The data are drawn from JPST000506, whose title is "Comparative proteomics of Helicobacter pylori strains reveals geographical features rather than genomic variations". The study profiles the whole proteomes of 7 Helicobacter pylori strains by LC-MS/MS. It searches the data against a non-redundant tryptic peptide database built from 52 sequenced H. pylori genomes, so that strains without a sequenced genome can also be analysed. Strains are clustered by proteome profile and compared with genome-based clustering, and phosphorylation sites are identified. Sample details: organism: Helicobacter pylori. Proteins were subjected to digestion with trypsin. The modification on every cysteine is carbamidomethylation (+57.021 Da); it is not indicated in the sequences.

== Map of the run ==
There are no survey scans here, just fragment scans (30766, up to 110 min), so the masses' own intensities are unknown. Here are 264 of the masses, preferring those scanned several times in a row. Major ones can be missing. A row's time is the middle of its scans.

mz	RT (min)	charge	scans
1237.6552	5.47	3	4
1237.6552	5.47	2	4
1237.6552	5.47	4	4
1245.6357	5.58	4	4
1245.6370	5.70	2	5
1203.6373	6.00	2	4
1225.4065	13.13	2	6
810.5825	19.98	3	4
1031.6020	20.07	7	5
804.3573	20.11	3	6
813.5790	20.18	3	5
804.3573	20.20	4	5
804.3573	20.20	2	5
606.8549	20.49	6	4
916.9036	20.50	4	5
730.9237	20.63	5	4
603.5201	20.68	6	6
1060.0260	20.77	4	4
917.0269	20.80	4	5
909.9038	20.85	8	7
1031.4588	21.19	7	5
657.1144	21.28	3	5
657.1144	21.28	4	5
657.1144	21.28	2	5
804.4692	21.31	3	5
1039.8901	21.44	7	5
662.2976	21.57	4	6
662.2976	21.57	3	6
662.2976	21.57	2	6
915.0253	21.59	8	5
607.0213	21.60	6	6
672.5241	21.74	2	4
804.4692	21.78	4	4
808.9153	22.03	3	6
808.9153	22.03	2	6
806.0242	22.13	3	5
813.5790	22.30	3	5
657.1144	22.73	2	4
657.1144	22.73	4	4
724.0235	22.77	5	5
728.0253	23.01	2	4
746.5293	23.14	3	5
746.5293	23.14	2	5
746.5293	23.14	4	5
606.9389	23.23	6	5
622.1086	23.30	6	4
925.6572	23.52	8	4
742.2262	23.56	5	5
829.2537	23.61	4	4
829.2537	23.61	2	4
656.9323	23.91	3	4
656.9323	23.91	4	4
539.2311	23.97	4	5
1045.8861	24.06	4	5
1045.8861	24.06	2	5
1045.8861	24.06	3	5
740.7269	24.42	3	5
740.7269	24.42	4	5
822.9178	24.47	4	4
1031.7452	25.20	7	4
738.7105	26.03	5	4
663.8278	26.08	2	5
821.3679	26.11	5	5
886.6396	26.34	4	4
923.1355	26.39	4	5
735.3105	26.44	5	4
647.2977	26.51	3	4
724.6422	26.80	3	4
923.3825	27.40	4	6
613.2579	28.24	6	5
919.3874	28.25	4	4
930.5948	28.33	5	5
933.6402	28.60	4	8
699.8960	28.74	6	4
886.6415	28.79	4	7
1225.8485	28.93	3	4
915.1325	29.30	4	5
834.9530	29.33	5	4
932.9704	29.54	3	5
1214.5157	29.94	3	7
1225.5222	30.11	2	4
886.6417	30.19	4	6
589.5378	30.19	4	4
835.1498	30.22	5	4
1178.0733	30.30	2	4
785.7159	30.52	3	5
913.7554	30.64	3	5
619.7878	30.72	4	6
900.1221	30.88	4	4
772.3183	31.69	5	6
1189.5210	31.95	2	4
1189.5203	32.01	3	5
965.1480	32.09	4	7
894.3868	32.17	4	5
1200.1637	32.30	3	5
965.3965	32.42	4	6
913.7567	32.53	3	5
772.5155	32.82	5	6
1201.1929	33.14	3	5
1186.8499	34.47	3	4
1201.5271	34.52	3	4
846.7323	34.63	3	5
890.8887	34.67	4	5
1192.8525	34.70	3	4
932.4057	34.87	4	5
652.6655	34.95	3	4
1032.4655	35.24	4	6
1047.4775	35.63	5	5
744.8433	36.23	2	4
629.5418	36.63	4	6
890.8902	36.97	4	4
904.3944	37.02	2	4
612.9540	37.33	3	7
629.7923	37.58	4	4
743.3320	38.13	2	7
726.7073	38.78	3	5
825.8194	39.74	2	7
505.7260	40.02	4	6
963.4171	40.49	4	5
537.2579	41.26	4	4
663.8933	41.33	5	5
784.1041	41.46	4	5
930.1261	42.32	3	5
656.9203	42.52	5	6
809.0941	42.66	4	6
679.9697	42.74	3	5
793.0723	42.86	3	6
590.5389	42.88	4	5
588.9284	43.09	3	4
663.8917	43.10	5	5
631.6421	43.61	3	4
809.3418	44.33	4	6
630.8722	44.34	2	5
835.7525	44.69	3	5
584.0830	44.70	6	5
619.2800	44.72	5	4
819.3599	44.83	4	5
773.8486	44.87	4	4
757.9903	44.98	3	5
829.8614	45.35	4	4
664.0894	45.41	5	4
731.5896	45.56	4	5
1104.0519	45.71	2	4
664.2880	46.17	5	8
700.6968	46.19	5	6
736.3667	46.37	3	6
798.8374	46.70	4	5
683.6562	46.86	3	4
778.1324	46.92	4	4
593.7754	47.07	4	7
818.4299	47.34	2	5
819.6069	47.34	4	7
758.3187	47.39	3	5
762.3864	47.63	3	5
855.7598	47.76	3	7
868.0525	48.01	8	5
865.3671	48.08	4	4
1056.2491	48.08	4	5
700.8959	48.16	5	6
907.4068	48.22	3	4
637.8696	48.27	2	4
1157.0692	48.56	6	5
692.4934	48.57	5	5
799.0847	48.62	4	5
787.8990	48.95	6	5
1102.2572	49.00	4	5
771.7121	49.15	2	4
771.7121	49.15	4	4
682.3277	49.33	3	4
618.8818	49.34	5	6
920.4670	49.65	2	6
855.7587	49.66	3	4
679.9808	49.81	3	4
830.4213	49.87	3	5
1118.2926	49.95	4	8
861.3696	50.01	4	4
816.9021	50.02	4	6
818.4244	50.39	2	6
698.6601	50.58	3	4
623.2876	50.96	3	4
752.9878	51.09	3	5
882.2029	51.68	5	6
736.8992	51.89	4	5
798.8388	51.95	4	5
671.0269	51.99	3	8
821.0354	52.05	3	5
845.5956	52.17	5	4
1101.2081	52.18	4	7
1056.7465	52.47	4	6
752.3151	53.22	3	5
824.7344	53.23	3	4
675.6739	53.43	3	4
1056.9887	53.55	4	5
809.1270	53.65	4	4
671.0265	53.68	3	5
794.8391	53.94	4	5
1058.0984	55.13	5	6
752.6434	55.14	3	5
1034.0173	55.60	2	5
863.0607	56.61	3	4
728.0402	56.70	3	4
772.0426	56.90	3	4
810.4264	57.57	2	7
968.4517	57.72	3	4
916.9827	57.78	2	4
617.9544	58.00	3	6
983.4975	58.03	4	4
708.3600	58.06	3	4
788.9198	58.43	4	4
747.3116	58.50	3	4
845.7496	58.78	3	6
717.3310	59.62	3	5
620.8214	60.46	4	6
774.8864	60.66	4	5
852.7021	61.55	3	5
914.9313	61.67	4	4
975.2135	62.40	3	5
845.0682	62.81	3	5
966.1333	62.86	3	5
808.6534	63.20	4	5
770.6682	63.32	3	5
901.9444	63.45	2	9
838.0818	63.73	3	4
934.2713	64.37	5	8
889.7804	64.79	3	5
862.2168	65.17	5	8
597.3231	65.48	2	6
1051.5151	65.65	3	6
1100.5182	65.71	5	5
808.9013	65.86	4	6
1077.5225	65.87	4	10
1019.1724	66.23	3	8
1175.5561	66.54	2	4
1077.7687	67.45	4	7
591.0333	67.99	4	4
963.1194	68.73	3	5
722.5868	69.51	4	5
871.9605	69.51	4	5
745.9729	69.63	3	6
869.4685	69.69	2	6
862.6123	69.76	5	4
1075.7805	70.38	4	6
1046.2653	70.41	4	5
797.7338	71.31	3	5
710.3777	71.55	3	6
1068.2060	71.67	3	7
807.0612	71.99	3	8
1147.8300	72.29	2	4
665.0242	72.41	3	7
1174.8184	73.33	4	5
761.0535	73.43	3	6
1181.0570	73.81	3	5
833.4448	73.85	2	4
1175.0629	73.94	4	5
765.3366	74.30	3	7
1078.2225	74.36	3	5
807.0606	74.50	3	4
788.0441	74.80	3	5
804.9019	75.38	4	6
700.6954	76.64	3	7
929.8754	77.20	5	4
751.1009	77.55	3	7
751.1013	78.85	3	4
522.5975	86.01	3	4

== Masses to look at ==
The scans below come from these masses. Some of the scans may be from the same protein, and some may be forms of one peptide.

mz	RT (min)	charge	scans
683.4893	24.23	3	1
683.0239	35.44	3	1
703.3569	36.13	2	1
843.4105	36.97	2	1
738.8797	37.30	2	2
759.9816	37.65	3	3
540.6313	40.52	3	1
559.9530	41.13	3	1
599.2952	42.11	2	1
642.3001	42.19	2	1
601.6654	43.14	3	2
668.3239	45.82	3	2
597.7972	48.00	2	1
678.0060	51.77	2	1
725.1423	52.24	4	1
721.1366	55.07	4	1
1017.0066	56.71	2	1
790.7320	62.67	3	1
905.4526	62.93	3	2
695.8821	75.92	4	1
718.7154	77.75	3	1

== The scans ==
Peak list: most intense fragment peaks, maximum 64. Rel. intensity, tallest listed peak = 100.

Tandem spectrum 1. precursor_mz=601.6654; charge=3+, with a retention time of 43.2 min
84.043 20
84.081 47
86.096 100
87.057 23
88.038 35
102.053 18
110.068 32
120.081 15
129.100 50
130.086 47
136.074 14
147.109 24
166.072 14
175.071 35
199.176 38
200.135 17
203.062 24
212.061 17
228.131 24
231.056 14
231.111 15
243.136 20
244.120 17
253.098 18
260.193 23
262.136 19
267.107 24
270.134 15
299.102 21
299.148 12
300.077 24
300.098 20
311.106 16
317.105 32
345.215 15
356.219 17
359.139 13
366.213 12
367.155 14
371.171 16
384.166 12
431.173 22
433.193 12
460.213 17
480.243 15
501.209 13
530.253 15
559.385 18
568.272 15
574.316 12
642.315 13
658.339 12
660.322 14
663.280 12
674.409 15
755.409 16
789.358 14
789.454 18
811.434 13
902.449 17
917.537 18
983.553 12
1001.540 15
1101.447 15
Sequence: DSNIILETKDDSLVIK - 99%
From: Beta sliding clamp (B0X64_10510, A0A4Y4XE32)
Interpreted peaks: y1 +K = 147.11, y2 +I = 260.19, y5 +SLV = 559.39, y6 +D = 674.41, y7 +D = 789.45, y8 +K = 917.54, y10 2+ +ET = 574.32, b2 +DS = 203.06, b3 +N = 317.11, y1-H2O = 129.10, y1-NH3 = 130.09, y9-NH3 = 1001.54, b3-H2O = 299.10, b3-NH3 = 300.08, a1 = 88.04, a2 = 175.07, internal ILE = 356.22, internal DDSL = 431.17, imm E-H2O = 84.04, imm K-NH3 = 84.08, imm L/I = 86.10, imm N = 87.06, imm E = 102.05

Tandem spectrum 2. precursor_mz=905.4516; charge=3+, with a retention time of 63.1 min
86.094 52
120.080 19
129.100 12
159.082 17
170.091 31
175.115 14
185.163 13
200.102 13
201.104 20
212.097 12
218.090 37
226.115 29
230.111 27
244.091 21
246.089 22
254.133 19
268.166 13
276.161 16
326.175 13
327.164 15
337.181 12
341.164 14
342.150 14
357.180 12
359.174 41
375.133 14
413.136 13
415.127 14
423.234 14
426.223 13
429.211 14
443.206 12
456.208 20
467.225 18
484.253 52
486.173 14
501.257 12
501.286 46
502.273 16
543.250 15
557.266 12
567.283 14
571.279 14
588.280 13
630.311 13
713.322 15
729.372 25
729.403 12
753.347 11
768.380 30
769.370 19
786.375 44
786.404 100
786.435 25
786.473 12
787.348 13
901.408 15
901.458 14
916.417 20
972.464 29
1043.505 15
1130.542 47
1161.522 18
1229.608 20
Sequence: unassigned

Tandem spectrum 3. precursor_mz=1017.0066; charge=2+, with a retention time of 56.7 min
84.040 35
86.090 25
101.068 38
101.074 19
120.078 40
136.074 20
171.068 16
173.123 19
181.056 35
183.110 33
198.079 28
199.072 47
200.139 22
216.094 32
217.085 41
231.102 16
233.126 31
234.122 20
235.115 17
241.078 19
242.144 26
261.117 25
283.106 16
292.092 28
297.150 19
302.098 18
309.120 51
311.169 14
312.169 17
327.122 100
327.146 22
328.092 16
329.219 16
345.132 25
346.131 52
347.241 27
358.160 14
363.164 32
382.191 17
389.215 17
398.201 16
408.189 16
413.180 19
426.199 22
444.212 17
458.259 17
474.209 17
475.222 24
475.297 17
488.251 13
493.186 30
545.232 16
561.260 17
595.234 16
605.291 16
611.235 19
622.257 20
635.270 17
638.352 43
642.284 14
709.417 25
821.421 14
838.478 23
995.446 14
Sequence: ESQVFSEEFIQAYQSLK - 90%
From: Glutamine synthetase (glnA, P94845)
Interpreted peaks: y3 +SLK = 347.24, y4 +Q = 475.30, y5 +Y = 638.35, y6 +A = 709.42, b2 +ES = 217.09, b3 +Q = 345.13, b4 +V = 444.21, y3-H2O = 329.22, y4-NH3 = 458.26, y10-NH3 2+ = 605.29, b2-H2O = 199.07, b3-H2O = 327.12, b4-H2O = 426.20, internal SEE = 346.13, imm Q = 101.07, imm F = 120.08, imm Y = 136.07

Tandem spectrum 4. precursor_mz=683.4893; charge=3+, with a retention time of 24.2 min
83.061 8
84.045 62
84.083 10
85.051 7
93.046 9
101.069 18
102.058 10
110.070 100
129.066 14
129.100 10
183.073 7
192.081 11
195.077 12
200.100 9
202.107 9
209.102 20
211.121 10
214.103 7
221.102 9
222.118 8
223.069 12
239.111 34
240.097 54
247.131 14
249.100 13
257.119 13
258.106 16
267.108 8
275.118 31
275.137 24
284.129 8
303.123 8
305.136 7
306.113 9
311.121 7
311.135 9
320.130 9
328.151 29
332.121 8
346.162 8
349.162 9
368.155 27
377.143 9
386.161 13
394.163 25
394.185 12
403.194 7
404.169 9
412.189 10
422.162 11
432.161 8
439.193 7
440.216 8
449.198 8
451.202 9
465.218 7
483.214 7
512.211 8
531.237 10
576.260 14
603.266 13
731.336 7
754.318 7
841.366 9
Sequence: not identified

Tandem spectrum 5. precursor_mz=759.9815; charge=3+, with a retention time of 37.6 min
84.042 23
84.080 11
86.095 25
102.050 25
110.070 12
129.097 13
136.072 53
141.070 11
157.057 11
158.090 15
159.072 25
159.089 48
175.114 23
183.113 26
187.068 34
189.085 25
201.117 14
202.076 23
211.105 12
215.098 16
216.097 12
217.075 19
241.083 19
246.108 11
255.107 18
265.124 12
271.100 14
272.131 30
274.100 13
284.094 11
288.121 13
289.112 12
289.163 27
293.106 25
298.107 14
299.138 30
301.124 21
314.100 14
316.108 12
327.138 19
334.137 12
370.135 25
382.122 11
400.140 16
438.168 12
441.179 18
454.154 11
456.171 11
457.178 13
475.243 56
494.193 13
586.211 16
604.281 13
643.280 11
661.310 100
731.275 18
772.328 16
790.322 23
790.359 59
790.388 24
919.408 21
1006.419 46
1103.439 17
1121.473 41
Sequence: DASNSQYYEVDSEEGEWNR - 99%
From: Glutamine synthetase (glnA, P94845)
Interpreted peaks: y1 +R = 175.11, y2 +N = 289.16, y3 +W = 475.24, y4 +E = 604.28, y5 +G = 661.31, y6 +E = 790.36, y7 +E = 919.41, y8 +S = 1006.42, y9 +D = 1121.47, b2 +DA = 187.07, b3 +S = 274.10, y1-NH3 = 158.09, y2-NH3 = 272.13, y5-H2O = 643.28, y6-H2O = 772.33, y9-H2O = 1103.44, b4-H2O = 370.14, b5-H2O = 457.18, b6-NH3 = 586.21, a2 = 159.07, a3 = 246.11, internal SQ = 216.10, internal SNS-H2O = 271.10, internal SNS = 289.11, internal YY-CO = 299.14, internal YY = 327.14, internal YYE-H2O = 438.17, internal YYE = 456.17, imm E-H2O = 84.04, imm W = 159.09

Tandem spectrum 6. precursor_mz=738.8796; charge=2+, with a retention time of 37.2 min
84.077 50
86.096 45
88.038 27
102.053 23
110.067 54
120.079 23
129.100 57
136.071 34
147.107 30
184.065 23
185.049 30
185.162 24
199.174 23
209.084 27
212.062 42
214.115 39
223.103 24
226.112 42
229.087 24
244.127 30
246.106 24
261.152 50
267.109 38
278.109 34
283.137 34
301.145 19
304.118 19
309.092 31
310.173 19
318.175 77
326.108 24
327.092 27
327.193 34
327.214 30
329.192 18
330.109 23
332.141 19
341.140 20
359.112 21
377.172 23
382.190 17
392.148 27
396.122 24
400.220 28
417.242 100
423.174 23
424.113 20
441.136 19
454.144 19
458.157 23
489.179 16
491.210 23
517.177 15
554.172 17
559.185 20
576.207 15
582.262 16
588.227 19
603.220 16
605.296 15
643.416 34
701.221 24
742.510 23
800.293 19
Sequence: DNNNYNVLIVGNK - 99%
From: Phosphoribosylamine--glycine ligase (purD, Q9ZK07)
Interpreted peaks: y1 +K = 147.11, y2 +N = 261.15, y3 +G = 318.18, y4 +V = 417.24, y6 +LI = 643.42, b4 = 458.16, y1-H2O = 129.10, y2-NH3 = 244.13, y3-NH3 = 301.15, y4-NH3 = 400.22, b2-H2O = 212.06, b3-H2O = 326.11, b3-NH3 = 327.09, b4-NH3 = 441.14, b5-H2O = 603.22, a1 = 88.04, internal NNY = 392.15, imm K-NH3 = 84.08, imm L/I = 86.10

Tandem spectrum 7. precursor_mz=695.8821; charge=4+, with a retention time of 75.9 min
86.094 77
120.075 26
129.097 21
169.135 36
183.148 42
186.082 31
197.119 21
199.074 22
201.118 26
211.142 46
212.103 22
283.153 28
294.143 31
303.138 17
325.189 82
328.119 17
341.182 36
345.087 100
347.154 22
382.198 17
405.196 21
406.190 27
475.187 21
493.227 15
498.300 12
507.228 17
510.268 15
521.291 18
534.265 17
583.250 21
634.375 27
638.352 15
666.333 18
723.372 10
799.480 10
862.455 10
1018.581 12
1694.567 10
Sequence: ANPVPINIPIGAEDTFIGVIDLVQM(ox)K - 90%
From: Elongation factor G (fusA, P56002)
Interpreted peaks: y2 +M(ox)K = 294.14, y4 +VQ = 521.29, y5 +L = 634.38, y7 +ID = 862.46, y9 +GV = 1018.58, b2 +AN = 186.08, b4 +PV = 382.20, y1-H2O = 129.10, y3-NH3 = 405.20, imm L/I = 86.09

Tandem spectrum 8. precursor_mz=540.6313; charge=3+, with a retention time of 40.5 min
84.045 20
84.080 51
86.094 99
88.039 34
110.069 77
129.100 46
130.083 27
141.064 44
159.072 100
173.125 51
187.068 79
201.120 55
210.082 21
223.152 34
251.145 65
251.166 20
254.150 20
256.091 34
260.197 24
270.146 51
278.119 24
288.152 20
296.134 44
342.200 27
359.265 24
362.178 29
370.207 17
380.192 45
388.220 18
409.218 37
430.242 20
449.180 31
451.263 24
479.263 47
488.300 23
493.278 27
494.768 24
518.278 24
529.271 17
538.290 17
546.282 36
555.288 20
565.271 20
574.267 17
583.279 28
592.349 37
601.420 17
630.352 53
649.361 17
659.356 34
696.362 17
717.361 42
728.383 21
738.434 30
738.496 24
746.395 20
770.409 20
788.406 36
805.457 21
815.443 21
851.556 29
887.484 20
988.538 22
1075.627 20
Sequence: DASSIASHIHLEVIK - 99%
From: Beta sliding clamp (B0X64_10510, A0A4Y4XE32)
Interpreted peaks: y2 +IK = 260.20, y3 +V = 359.27, y4 +E = 488.30, y6 +HL = 738.43, y7 +I = 851.56, y9 +SH = 1075.63, y9 2+ = 538.29, y11 2+ +IA = 630.35, b2 +DA = 187.07, y1-H2O = 129.10, y1-NH3 = 130.08, b3-H2O = 256.09, b14-H2O 2+ = 728.38, a1 = 88.04, a2 = 159.07, internal SSI-H2O = 270.15, internal ASH-H2O = 278.12, internal SSI = 288.15, internal ASH = 296.13, internal LEV = 342.20, internal HLE-H2O = 362.18, internal HLE = 380.19, internal IASH = 409.22, internal HLEV = 479.26, internal IHLE = 493.28, imm E-H2O = 84.05, imm K-NH3 = 84.08, imm L/I = 86.09, imm H = 110.07

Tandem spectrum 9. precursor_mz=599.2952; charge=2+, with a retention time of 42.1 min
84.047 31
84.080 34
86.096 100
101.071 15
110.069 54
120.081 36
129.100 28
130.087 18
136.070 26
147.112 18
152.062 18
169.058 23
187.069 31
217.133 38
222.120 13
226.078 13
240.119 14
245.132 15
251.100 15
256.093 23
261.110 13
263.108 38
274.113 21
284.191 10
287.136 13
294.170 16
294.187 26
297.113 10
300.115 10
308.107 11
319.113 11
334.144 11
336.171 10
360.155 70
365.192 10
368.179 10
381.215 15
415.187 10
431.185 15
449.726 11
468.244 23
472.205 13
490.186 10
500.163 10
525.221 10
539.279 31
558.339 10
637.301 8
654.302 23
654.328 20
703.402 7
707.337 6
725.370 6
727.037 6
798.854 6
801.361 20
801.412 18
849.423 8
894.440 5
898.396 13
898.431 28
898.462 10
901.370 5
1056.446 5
Sequence: EGIPFDASSFK - 99%
From: a variant or close relative of Glutamine synthetase (glnA, P94845)
Interpreted peaks: y1 +K = 147.11, y2 +F = 294.19, y3 +S = 381.22, y4 +S = 468.24, y5 +A = 539.28, y6 +D = 654.30, y7 +F = 801.36, y8 +P = 898.43, y8 2+ = 449.73, b2 +EG = 187.07, y1-H2O = 129.10, y1-NH3 = 130.09, y6-NH3 = 637.30, b2-H2O = 169.06, internal FDA = 334.14, internal PFD = 360.16, internal PFDA = 431.19, imm E-H2O = 84.05, imm K-NH3 = 84.08, imm L/I = 86.10, imm F = 120.08

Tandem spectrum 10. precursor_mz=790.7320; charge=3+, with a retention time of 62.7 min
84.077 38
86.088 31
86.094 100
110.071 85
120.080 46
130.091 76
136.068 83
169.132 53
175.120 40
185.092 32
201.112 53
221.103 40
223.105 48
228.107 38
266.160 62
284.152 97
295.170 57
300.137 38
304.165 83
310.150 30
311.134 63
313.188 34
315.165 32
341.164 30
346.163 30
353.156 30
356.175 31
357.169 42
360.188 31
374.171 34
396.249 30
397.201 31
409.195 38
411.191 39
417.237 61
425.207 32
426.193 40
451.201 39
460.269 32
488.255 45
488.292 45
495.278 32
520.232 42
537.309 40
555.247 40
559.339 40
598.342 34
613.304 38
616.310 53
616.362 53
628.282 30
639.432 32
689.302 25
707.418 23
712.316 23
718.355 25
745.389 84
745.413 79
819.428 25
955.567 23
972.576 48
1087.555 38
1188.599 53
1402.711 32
Sequence: YSMPVSFGVLTTDNIEQAIER - 90%
From: 6,7-dimethyl-8-ribityllumazine synthase (ribH, A0A6F8EW73)
Interpreted peaks: y1 +R = 175.12, y2 +E = 304.17, y3 +I = 417.24, y4 +A = 488.29, y5 +Q = 616.36, y6 +E = 745.39, y9 +DNI = 1087.56, y10 +T = 1188.60, y12 +LT = 1402.71, y5-H2O = 598.34, a2 = 223.11, internal QAI = 313.19, internal PVSFG = 488.26, imm L/I = 86.09, imm F = 120.08

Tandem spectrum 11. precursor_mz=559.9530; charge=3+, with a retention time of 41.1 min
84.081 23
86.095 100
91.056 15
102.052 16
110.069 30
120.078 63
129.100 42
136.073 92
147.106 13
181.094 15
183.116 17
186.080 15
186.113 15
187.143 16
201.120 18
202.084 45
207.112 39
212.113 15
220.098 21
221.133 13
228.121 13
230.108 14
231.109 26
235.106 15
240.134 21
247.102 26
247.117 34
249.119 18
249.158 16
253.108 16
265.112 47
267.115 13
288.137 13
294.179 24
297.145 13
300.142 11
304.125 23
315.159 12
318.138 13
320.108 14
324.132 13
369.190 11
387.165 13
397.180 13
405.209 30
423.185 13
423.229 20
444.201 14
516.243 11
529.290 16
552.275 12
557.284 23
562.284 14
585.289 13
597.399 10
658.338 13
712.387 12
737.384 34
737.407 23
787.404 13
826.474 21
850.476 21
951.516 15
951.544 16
Sequence: EYISSFTLGKEEFK - 45%; or EYLSSFTLGKEEFK - 45%
Leucine and isoleucine cannot be told apart here.
From: Beta sliding clamp (B0X64_10510, A0A4Y4XE32)
Interpreted peaks for the first candidate: y2 +FK = 294.18, y3 +E = 423.23, y3 2+ = 212.11, y4 +E = 552.28, y6 +GK = 737.38, y6 2+ = 369.19, y7 +L = 850.48, y8 +T = 951.52, y1-H2O = 129.10, y3-H2O = 405.21, a1 = 102.05, a2 = 265.11, internal SSFT = 423.19, imm K-NH3 = 84.08, imm L/I = 86.10, imm F = 120.08, imm Y = 136.07

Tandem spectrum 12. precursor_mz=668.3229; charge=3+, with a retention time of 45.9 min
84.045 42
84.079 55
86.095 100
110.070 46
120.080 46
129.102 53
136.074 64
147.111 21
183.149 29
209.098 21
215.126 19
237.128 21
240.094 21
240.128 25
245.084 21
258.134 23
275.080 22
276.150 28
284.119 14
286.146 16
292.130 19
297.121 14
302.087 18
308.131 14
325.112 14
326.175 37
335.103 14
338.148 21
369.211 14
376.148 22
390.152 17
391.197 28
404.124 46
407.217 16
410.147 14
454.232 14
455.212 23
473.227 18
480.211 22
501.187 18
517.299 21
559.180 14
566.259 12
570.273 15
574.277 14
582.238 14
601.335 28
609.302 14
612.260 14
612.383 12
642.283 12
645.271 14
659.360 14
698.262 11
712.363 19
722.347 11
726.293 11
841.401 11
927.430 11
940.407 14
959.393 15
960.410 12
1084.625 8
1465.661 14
Sequence: CNEPSSPFLIQEPLDEK - 99%
From: Beta sliding clamp (B0X64_10510, A0A4Y4XE32)
Interpreted peaks: y1 +K = 147.11, y2 +E = 276.15, y3 +D = 391.20, y5 +PL = 601.34, y9 = 1084.63, b2 +CN = 275.08, b3 +E = 404.12, b4 +P = 501.19, y1-H2O = 129.10, y6-H2O = 712.36, y7-NH3 = 841.40, internal PLD = 326.18, internal EPLD = 455.21, imm E-H2O = 84.05, imm L/I = 86.10, imm F = 120.08

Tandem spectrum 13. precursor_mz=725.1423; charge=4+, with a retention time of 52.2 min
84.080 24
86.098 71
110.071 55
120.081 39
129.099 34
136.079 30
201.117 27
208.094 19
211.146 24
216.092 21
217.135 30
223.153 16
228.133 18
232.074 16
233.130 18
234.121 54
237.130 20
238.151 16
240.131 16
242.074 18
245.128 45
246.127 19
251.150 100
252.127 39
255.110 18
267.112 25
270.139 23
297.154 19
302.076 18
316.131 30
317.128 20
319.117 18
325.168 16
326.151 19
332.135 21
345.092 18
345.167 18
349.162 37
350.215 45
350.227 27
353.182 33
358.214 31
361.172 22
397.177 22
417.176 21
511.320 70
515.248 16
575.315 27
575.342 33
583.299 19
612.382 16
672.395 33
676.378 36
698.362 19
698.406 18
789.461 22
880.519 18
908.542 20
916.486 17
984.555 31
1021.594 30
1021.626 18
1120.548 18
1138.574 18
Sequence: LHVPNHPIIPFIEGDGIGSDITPAM(ox)IK - 90%
From: Isocitrate dehydrogenase [NADP] (icd, P56063)
Interpreted peaks: y5 = 575.32, y6 +T = 676.38, y7 +I = 789.46, b2 +LH = 251.15, b3 +V = 350.22, b6 +PNH = 698.36, b8 +PI = 908.54, b9 +I = 1021.59, b9 2+ = 511.32, y1-H2O = 129.10, b17-H2O 2+ = 916.49, a2 = 223.15, a8 = 880.52, internal GIG = 228.13, internal PAM(ox) = 316.13, internal PNH = 349.16, internal IPF = 358.21, internal TPAM(ox) = 417.18, imm K-NH3 = 84.08, imm L/I = 86.10, imm H = 110.07, imm F = 120.08

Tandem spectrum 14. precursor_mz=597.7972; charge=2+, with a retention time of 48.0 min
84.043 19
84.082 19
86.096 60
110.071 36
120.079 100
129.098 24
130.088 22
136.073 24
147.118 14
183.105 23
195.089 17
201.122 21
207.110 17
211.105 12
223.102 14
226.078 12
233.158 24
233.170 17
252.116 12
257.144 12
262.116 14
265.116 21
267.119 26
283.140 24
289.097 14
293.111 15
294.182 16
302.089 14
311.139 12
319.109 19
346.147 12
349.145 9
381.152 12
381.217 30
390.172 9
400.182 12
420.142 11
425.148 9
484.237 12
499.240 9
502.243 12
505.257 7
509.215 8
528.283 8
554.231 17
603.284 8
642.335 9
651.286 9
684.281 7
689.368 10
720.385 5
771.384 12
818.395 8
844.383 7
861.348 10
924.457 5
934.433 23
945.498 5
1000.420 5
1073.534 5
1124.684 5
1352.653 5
Sequence: LFYENFSFK - 99%
From: Beta sliding clamp (B0X64_10510, A0A4Y4XE32)
Interpreted peaks: y1 +K = 147.12, y2 +F = 294.18, y3 +S = 381.22, y4 +F = 528.28, y5 +N = 642.34, y6 +E = 771.38, y7 +Y = 934.43, y1-NH3 = 130.09, a2 = 233.17, internal FYEN = 554.23, imm E-H2O = 84.04, imm K-NH3 = 84.08, imm L/I = 86.10, imm F = 120.08

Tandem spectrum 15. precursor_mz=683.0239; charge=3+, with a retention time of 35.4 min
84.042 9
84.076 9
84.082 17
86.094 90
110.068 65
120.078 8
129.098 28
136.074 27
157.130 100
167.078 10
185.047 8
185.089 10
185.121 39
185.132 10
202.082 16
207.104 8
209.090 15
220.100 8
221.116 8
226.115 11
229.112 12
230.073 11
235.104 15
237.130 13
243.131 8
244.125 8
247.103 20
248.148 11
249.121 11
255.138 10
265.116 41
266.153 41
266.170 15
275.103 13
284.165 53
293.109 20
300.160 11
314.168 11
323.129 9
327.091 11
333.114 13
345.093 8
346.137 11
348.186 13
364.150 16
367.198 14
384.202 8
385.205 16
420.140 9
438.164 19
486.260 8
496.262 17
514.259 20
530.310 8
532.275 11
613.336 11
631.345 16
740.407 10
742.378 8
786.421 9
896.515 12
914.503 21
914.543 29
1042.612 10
Sequence: AIEYAIDNDKPSVTFVHK - 90%
From: Isocitrate dehydrogenase [NADP] (icd, P56063)
Interpreted peaks: y2 +HK = 284.17, y4 +FV = 530.31, y5 +T = 631.35, y8 +PSV = 914.50, y9 +K = 1042.61, b2 +AI = 185.13, b3 +E = 314.17, y5-H2O = 613.34, y8-H2O = 896.52, a2 = 157.13, internal EYA-H2O = 346.14, internal YAI = 348.19, internal EYA = 364.15, internal FVH = 384.20, internal PSVT = 385.21, internal PSVTF = 532.28, imm E-H2O = 84.04, imm K-NH3 = 84.08, imm L/I = 86.09, imm H = 110.07, imm F = 120.08, imm Y = 136.07

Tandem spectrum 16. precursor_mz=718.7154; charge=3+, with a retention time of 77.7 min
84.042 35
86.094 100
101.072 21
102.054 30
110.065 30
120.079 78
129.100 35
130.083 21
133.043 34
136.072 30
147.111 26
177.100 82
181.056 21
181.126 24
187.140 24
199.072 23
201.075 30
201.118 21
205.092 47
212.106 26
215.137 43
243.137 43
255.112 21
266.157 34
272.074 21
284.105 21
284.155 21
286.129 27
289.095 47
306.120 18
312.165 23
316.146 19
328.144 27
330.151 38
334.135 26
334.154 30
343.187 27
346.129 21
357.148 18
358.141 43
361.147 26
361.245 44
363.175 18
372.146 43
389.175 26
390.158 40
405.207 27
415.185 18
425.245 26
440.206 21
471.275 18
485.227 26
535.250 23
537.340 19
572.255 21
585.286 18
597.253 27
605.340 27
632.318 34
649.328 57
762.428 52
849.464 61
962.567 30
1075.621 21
Sequence: GFEAMSTLIELLSLCQTLK - 99%
From: 6,7-dimethyl-8-ribityllumazine synthase (ribH, A0A6F8EW73)
Interpreted peaks: y1 +K = 147.11, y3 +TL = 361.25, y3 2+ = 181.13, y5 +CQ = 649.33, y6 +L = 762.43, y7 +S = 849.46, y7 2+ = 425.25, y8 +L = 962.57, y9 +L = 1075.62, b2 +GF = 205.09, b3 +E = 334.14, y1-H2O = 129.10, y1-NH3 = 130.08, y4-H2O = 471.28, y5-NH3 = 632.32, a2 = 177.10, imm E-H2O = 84.04, imm L/I = 86.09, imm Q = 101.07, imm E = 102.05, imm F = 120.08, imm C(cam) = 133.04

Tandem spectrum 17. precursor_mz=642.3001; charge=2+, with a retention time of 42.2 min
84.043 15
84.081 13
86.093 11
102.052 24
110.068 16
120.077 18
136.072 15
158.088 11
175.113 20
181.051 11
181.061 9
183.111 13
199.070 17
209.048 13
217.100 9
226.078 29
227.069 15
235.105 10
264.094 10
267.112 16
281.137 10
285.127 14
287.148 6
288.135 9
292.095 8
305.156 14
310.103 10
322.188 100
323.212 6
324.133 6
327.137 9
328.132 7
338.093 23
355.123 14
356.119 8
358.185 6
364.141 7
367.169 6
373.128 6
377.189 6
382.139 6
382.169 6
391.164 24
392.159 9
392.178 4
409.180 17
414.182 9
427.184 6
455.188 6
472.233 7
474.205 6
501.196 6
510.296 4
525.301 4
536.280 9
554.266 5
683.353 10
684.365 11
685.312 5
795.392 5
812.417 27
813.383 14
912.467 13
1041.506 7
Sequence: ENEVEFVDFR - 99%
From: Glutamine synthetase (glnA, P94845)
Interpreted peaks: y1 +R = 175.11, y2 +F = 322.19, y4 +VD = 536.28, y5 +F = 683.35, y6 +E = 812.42, b3 +ENE = 373.13, y1-NH3 = 158.09, y2-NH3 = 305.16, y6-NH3 = 795.39, b2-H2O = 226.08, b2-NH3 = 227.07, b3-H2O = 355.12, b3-NH3 = 356.12, b4-NH3 = 455.19, a1 = 102.05, imm E-H2O = 84.04

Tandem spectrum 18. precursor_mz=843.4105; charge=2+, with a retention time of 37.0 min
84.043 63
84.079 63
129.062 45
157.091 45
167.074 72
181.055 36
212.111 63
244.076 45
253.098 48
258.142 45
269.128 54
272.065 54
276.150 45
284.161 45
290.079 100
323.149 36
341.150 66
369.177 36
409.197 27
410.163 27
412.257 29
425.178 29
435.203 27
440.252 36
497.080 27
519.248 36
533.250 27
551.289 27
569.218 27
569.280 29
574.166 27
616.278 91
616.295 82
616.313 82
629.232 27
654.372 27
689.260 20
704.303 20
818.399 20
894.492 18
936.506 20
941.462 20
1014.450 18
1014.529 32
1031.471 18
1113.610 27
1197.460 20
Sequence: ECVPSVGVEIPNEEK - 90%
From: a variant or close relative of Trigger factor (tig, P56420)
Interpreted peaks: y2 +EK = 276.15, y4 +NE = 519.25, y5 +P = 616.30, y9 = 1014.53, y10 +V = 1113.61, b2 +EC = 290.08, y2-H2O = 258.14, b2-H2O = 272.07, internal VPS = 284.16, internal PNE = 341.15, internal PSVGV = 440.25, imm E-H2O = 84.04, imm K-NH3 = 84.08

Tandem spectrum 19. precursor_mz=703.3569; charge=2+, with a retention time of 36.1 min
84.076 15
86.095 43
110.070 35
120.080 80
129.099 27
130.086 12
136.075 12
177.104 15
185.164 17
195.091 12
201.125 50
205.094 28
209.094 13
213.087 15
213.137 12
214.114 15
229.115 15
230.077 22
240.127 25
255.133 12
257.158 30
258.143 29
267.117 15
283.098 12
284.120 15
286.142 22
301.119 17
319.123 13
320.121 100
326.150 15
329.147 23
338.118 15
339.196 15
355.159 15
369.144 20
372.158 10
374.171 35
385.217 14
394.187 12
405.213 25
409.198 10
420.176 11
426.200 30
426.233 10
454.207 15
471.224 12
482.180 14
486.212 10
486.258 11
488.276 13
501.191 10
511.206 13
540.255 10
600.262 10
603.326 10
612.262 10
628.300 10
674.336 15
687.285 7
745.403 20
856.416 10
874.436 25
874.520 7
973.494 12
Sequence: FGDLVEAADNVQK - 99%
From: Glutamine synthetase (glnA, P94845)
Interpreted peaks: y4 = 488.28, y5 +D = 603.33, y6 +A = 674.34, y7 +A = 745.40, y8 +E = 874.44, y9 +V = 973.49, b2 +FG = 205.09, b3 +D = 320.12, y1-H2O = 129.10, y1-NH3 = 130.09, y2-H2O = 257.16, y2-NH3 = 258.14, y8-H2O = 856.42, a2 = 177.10, internal GDL = 286.14, internal DNV = 329.15, imm L/I = 86.10, imm F = 120.08

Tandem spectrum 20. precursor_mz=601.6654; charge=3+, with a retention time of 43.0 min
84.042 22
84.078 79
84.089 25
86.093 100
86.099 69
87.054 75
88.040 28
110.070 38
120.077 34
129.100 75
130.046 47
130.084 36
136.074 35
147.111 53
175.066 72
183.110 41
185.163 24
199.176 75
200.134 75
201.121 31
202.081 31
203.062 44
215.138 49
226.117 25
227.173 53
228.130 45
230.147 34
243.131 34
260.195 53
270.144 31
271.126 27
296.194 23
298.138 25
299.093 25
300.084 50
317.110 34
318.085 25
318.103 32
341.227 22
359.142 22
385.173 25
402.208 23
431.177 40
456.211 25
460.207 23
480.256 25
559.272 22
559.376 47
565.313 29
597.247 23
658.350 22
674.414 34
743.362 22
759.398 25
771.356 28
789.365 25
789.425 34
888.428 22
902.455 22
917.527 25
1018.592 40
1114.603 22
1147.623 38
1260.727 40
The same precursor as scan 1 and at about the same time. Recurring here: that scan's b2, b3, y1, y2, y5, y6 and y8.
Sequence: DSNIILETKDDSLVIK - 99%
From: Beta sliding clamp (B0X64_10510, A0A4Y4XE32)
Interpreted peaks: y1 +K = 147.11, y2 +I = 260.20, y5 +SLV = 559.38, y6 +D = 674.41, y7 +D = 789.43, y8 +K = 917.53, y9 +T = 1018.59, y10 +E = 1147.62, y11 +L = 1260.73, b2 +DS = 203.06, b3 +N = 317.11, y1-H2O = 129.10, y1-NH3 = 130.08, y10-H2O 2+ = 565.31, b3-H2O = 299.09, b3-NH3 = 300.08, a1 = 88.04, a2 = 175.07, internal DDSL = 431.18, internal TKDD = 460.21, imm E-H2O = 84.04, imm K-NH3 = 84.08, imm L/I = 86.10, imm N = 87.05

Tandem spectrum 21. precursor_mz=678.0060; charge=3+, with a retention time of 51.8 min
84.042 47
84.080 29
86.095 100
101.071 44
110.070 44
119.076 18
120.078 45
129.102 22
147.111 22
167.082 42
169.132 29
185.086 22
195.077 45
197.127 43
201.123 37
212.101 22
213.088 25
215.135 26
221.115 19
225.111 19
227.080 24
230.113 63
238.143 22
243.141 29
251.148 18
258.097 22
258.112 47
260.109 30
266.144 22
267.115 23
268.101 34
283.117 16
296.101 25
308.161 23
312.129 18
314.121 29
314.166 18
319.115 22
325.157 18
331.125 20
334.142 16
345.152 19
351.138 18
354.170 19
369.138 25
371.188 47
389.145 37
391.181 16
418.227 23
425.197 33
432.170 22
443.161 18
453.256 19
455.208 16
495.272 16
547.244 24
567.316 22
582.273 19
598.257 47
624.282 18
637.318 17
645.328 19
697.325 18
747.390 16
Sequence: TQDSPSVQELEAMQELVK - 90%
From: Poly E-rich protein (HGK51_01640, A0ABD7CB17)
Interpreted peaks: y1 +K = 147.11, y6 = 747.39, b2 +TQ = 230.11, b4 +DS = 432.17, y1-H2O = 129.10, b2-H2O = 212.10, b2-NH3 = 213.09, b6-H2O = 598.26, b7-H2O = 697.33, internal LEA = 314.17, internal QDS = 331.13, internal QEL = 371.19, internal MQE = 389.15, imm E-H2O = 84.04, imm K-NH3 = 84.08, imm L/I = 86.10, imm Q = 101.07

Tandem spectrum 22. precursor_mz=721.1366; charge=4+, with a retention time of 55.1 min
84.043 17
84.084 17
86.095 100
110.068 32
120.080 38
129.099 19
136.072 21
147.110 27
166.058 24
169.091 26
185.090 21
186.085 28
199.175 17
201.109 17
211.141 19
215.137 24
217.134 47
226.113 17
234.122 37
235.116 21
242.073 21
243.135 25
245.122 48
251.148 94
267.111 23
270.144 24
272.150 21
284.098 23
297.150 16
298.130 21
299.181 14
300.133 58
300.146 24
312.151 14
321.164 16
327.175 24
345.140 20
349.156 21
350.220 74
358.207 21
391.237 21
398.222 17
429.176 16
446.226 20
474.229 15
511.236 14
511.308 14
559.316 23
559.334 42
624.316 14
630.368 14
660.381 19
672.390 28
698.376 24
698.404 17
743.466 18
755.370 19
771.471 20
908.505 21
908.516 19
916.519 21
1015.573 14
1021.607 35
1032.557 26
Relative to scan 13, this peptide measures about 16.02 Da lighter. The peaks in common include scan 13's b2, b3, b6, b9 and b9 2+.
Sequence: LHVPNHPIIPFIEGDGIGSDITPAMIK - 90%
From: Isocitrate dehydrogenase [NADP] (icd, P56063)
Interpreted peaks: y1 +K = 147.11, y3 +MI = 391.24, y5 +PA = 559.33, y6 +T = 660.38, y10 = 1032.56, b2 +LH = 251.15, b3 +V = 350.22, b6 +PNH = 698.38, b7 2+ +P = 398.22, b8 +I = 908.51, b9 +I = 1021.61, b9 2+ = 511.31, b4-H2O 2+ = 215.14, b5-H2O 2+ = 272.15, b17-H2O 2+ = 916.52, internal TPA = 270.14, internal PNHPII = 672.39, imm E-H2O = 84.04, imm K-NH3 = 84.08, imm L/I = 86.10, imm F = 120.08

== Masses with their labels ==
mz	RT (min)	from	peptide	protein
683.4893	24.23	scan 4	unassigned	-
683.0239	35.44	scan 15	AIEYAIDNDKPSVTFVHK	icd
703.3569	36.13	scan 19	FGDLVEAADNVQK	glnA
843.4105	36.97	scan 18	ECVPSVGVEIPNEEK	a variant or close relative of tig
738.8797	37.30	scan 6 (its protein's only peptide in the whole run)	DNNNYNVLIVGNK	purD (rests on one peptide)
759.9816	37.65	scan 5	DASNSQYYEVDSEEGEWNR	glnA
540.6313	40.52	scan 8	DASSIASHIHLEVIK	Beta sliding clamp (A0A4Y4XE32)
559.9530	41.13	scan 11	EYISSFTLGKEEFK (I or L uncertain)	Beta sliding clamp (A0A4Y4XE32)
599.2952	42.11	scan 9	EGIPFDASSFK	a variant or close relative of glnA
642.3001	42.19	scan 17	ENEVEFVDFR	glnA
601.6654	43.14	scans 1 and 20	DSNIILETKDDSLVIK	Beta sliding clamp (A0A4Y4XE32)
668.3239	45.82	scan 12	CNEPSSPFLIQEPLDEK	Beta sliding clamp (A0A4Y4XE32)
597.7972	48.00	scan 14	LFYENFSFK	Beta sliding clamp (A0A4Y4XE32)
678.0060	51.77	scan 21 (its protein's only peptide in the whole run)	TQDSPSVQELEAMQELVK	Poly E-rich protein (A0ABD7CB17) (rests on one peptide)
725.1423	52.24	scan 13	LHVPNHPIIPFIEGDGIGSDITPAM(ox)IK	icd
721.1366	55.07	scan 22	LHVPNHPIIPFIEGDGIGSDITPAMIK	icd
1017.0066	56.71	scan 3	ESQVFSEEFIQAYQSLK	glnA
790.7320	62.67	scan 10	YSMPVSFGVLTTDNIEQAIER	ribH
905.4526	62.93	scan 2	unassigned	-
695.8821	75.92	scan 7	ANPVPINIPIGAEDTFIGVIDLVQM(ox)K	fusA
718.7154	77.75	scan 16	GFEAMSTLIELLSLCQTLK	ribH

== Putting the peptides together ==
- Scans 1, 8, 11, 12, 14 and 20: 5 peptides of Beta sliding clamp (B0X64_10510, A0A4Y4XE32). These scans cover residues 25-39, 84-99, 210-218, 252-265 and 341-357 of its 374 residues.
- Scans 3, 5, 9, 17 and 19: 5 peptides of Glutamine synthetase (glnA, P94845) or of its close relatives.
- Scans 10 and 16: 2 peptides of 6,7-dimethyl-8-ribityllumazine synthase (ribH, A0A6F8EW73). These scans cover residues 108-128 and 137-155 of its 156 residues.
- Scans 13, 15 and 22: 2 peptides of Isocitrate dehydrogenase [NADP] (icd, P56063). These scans cover residues 24-50 and 222-239 of its 425 residues.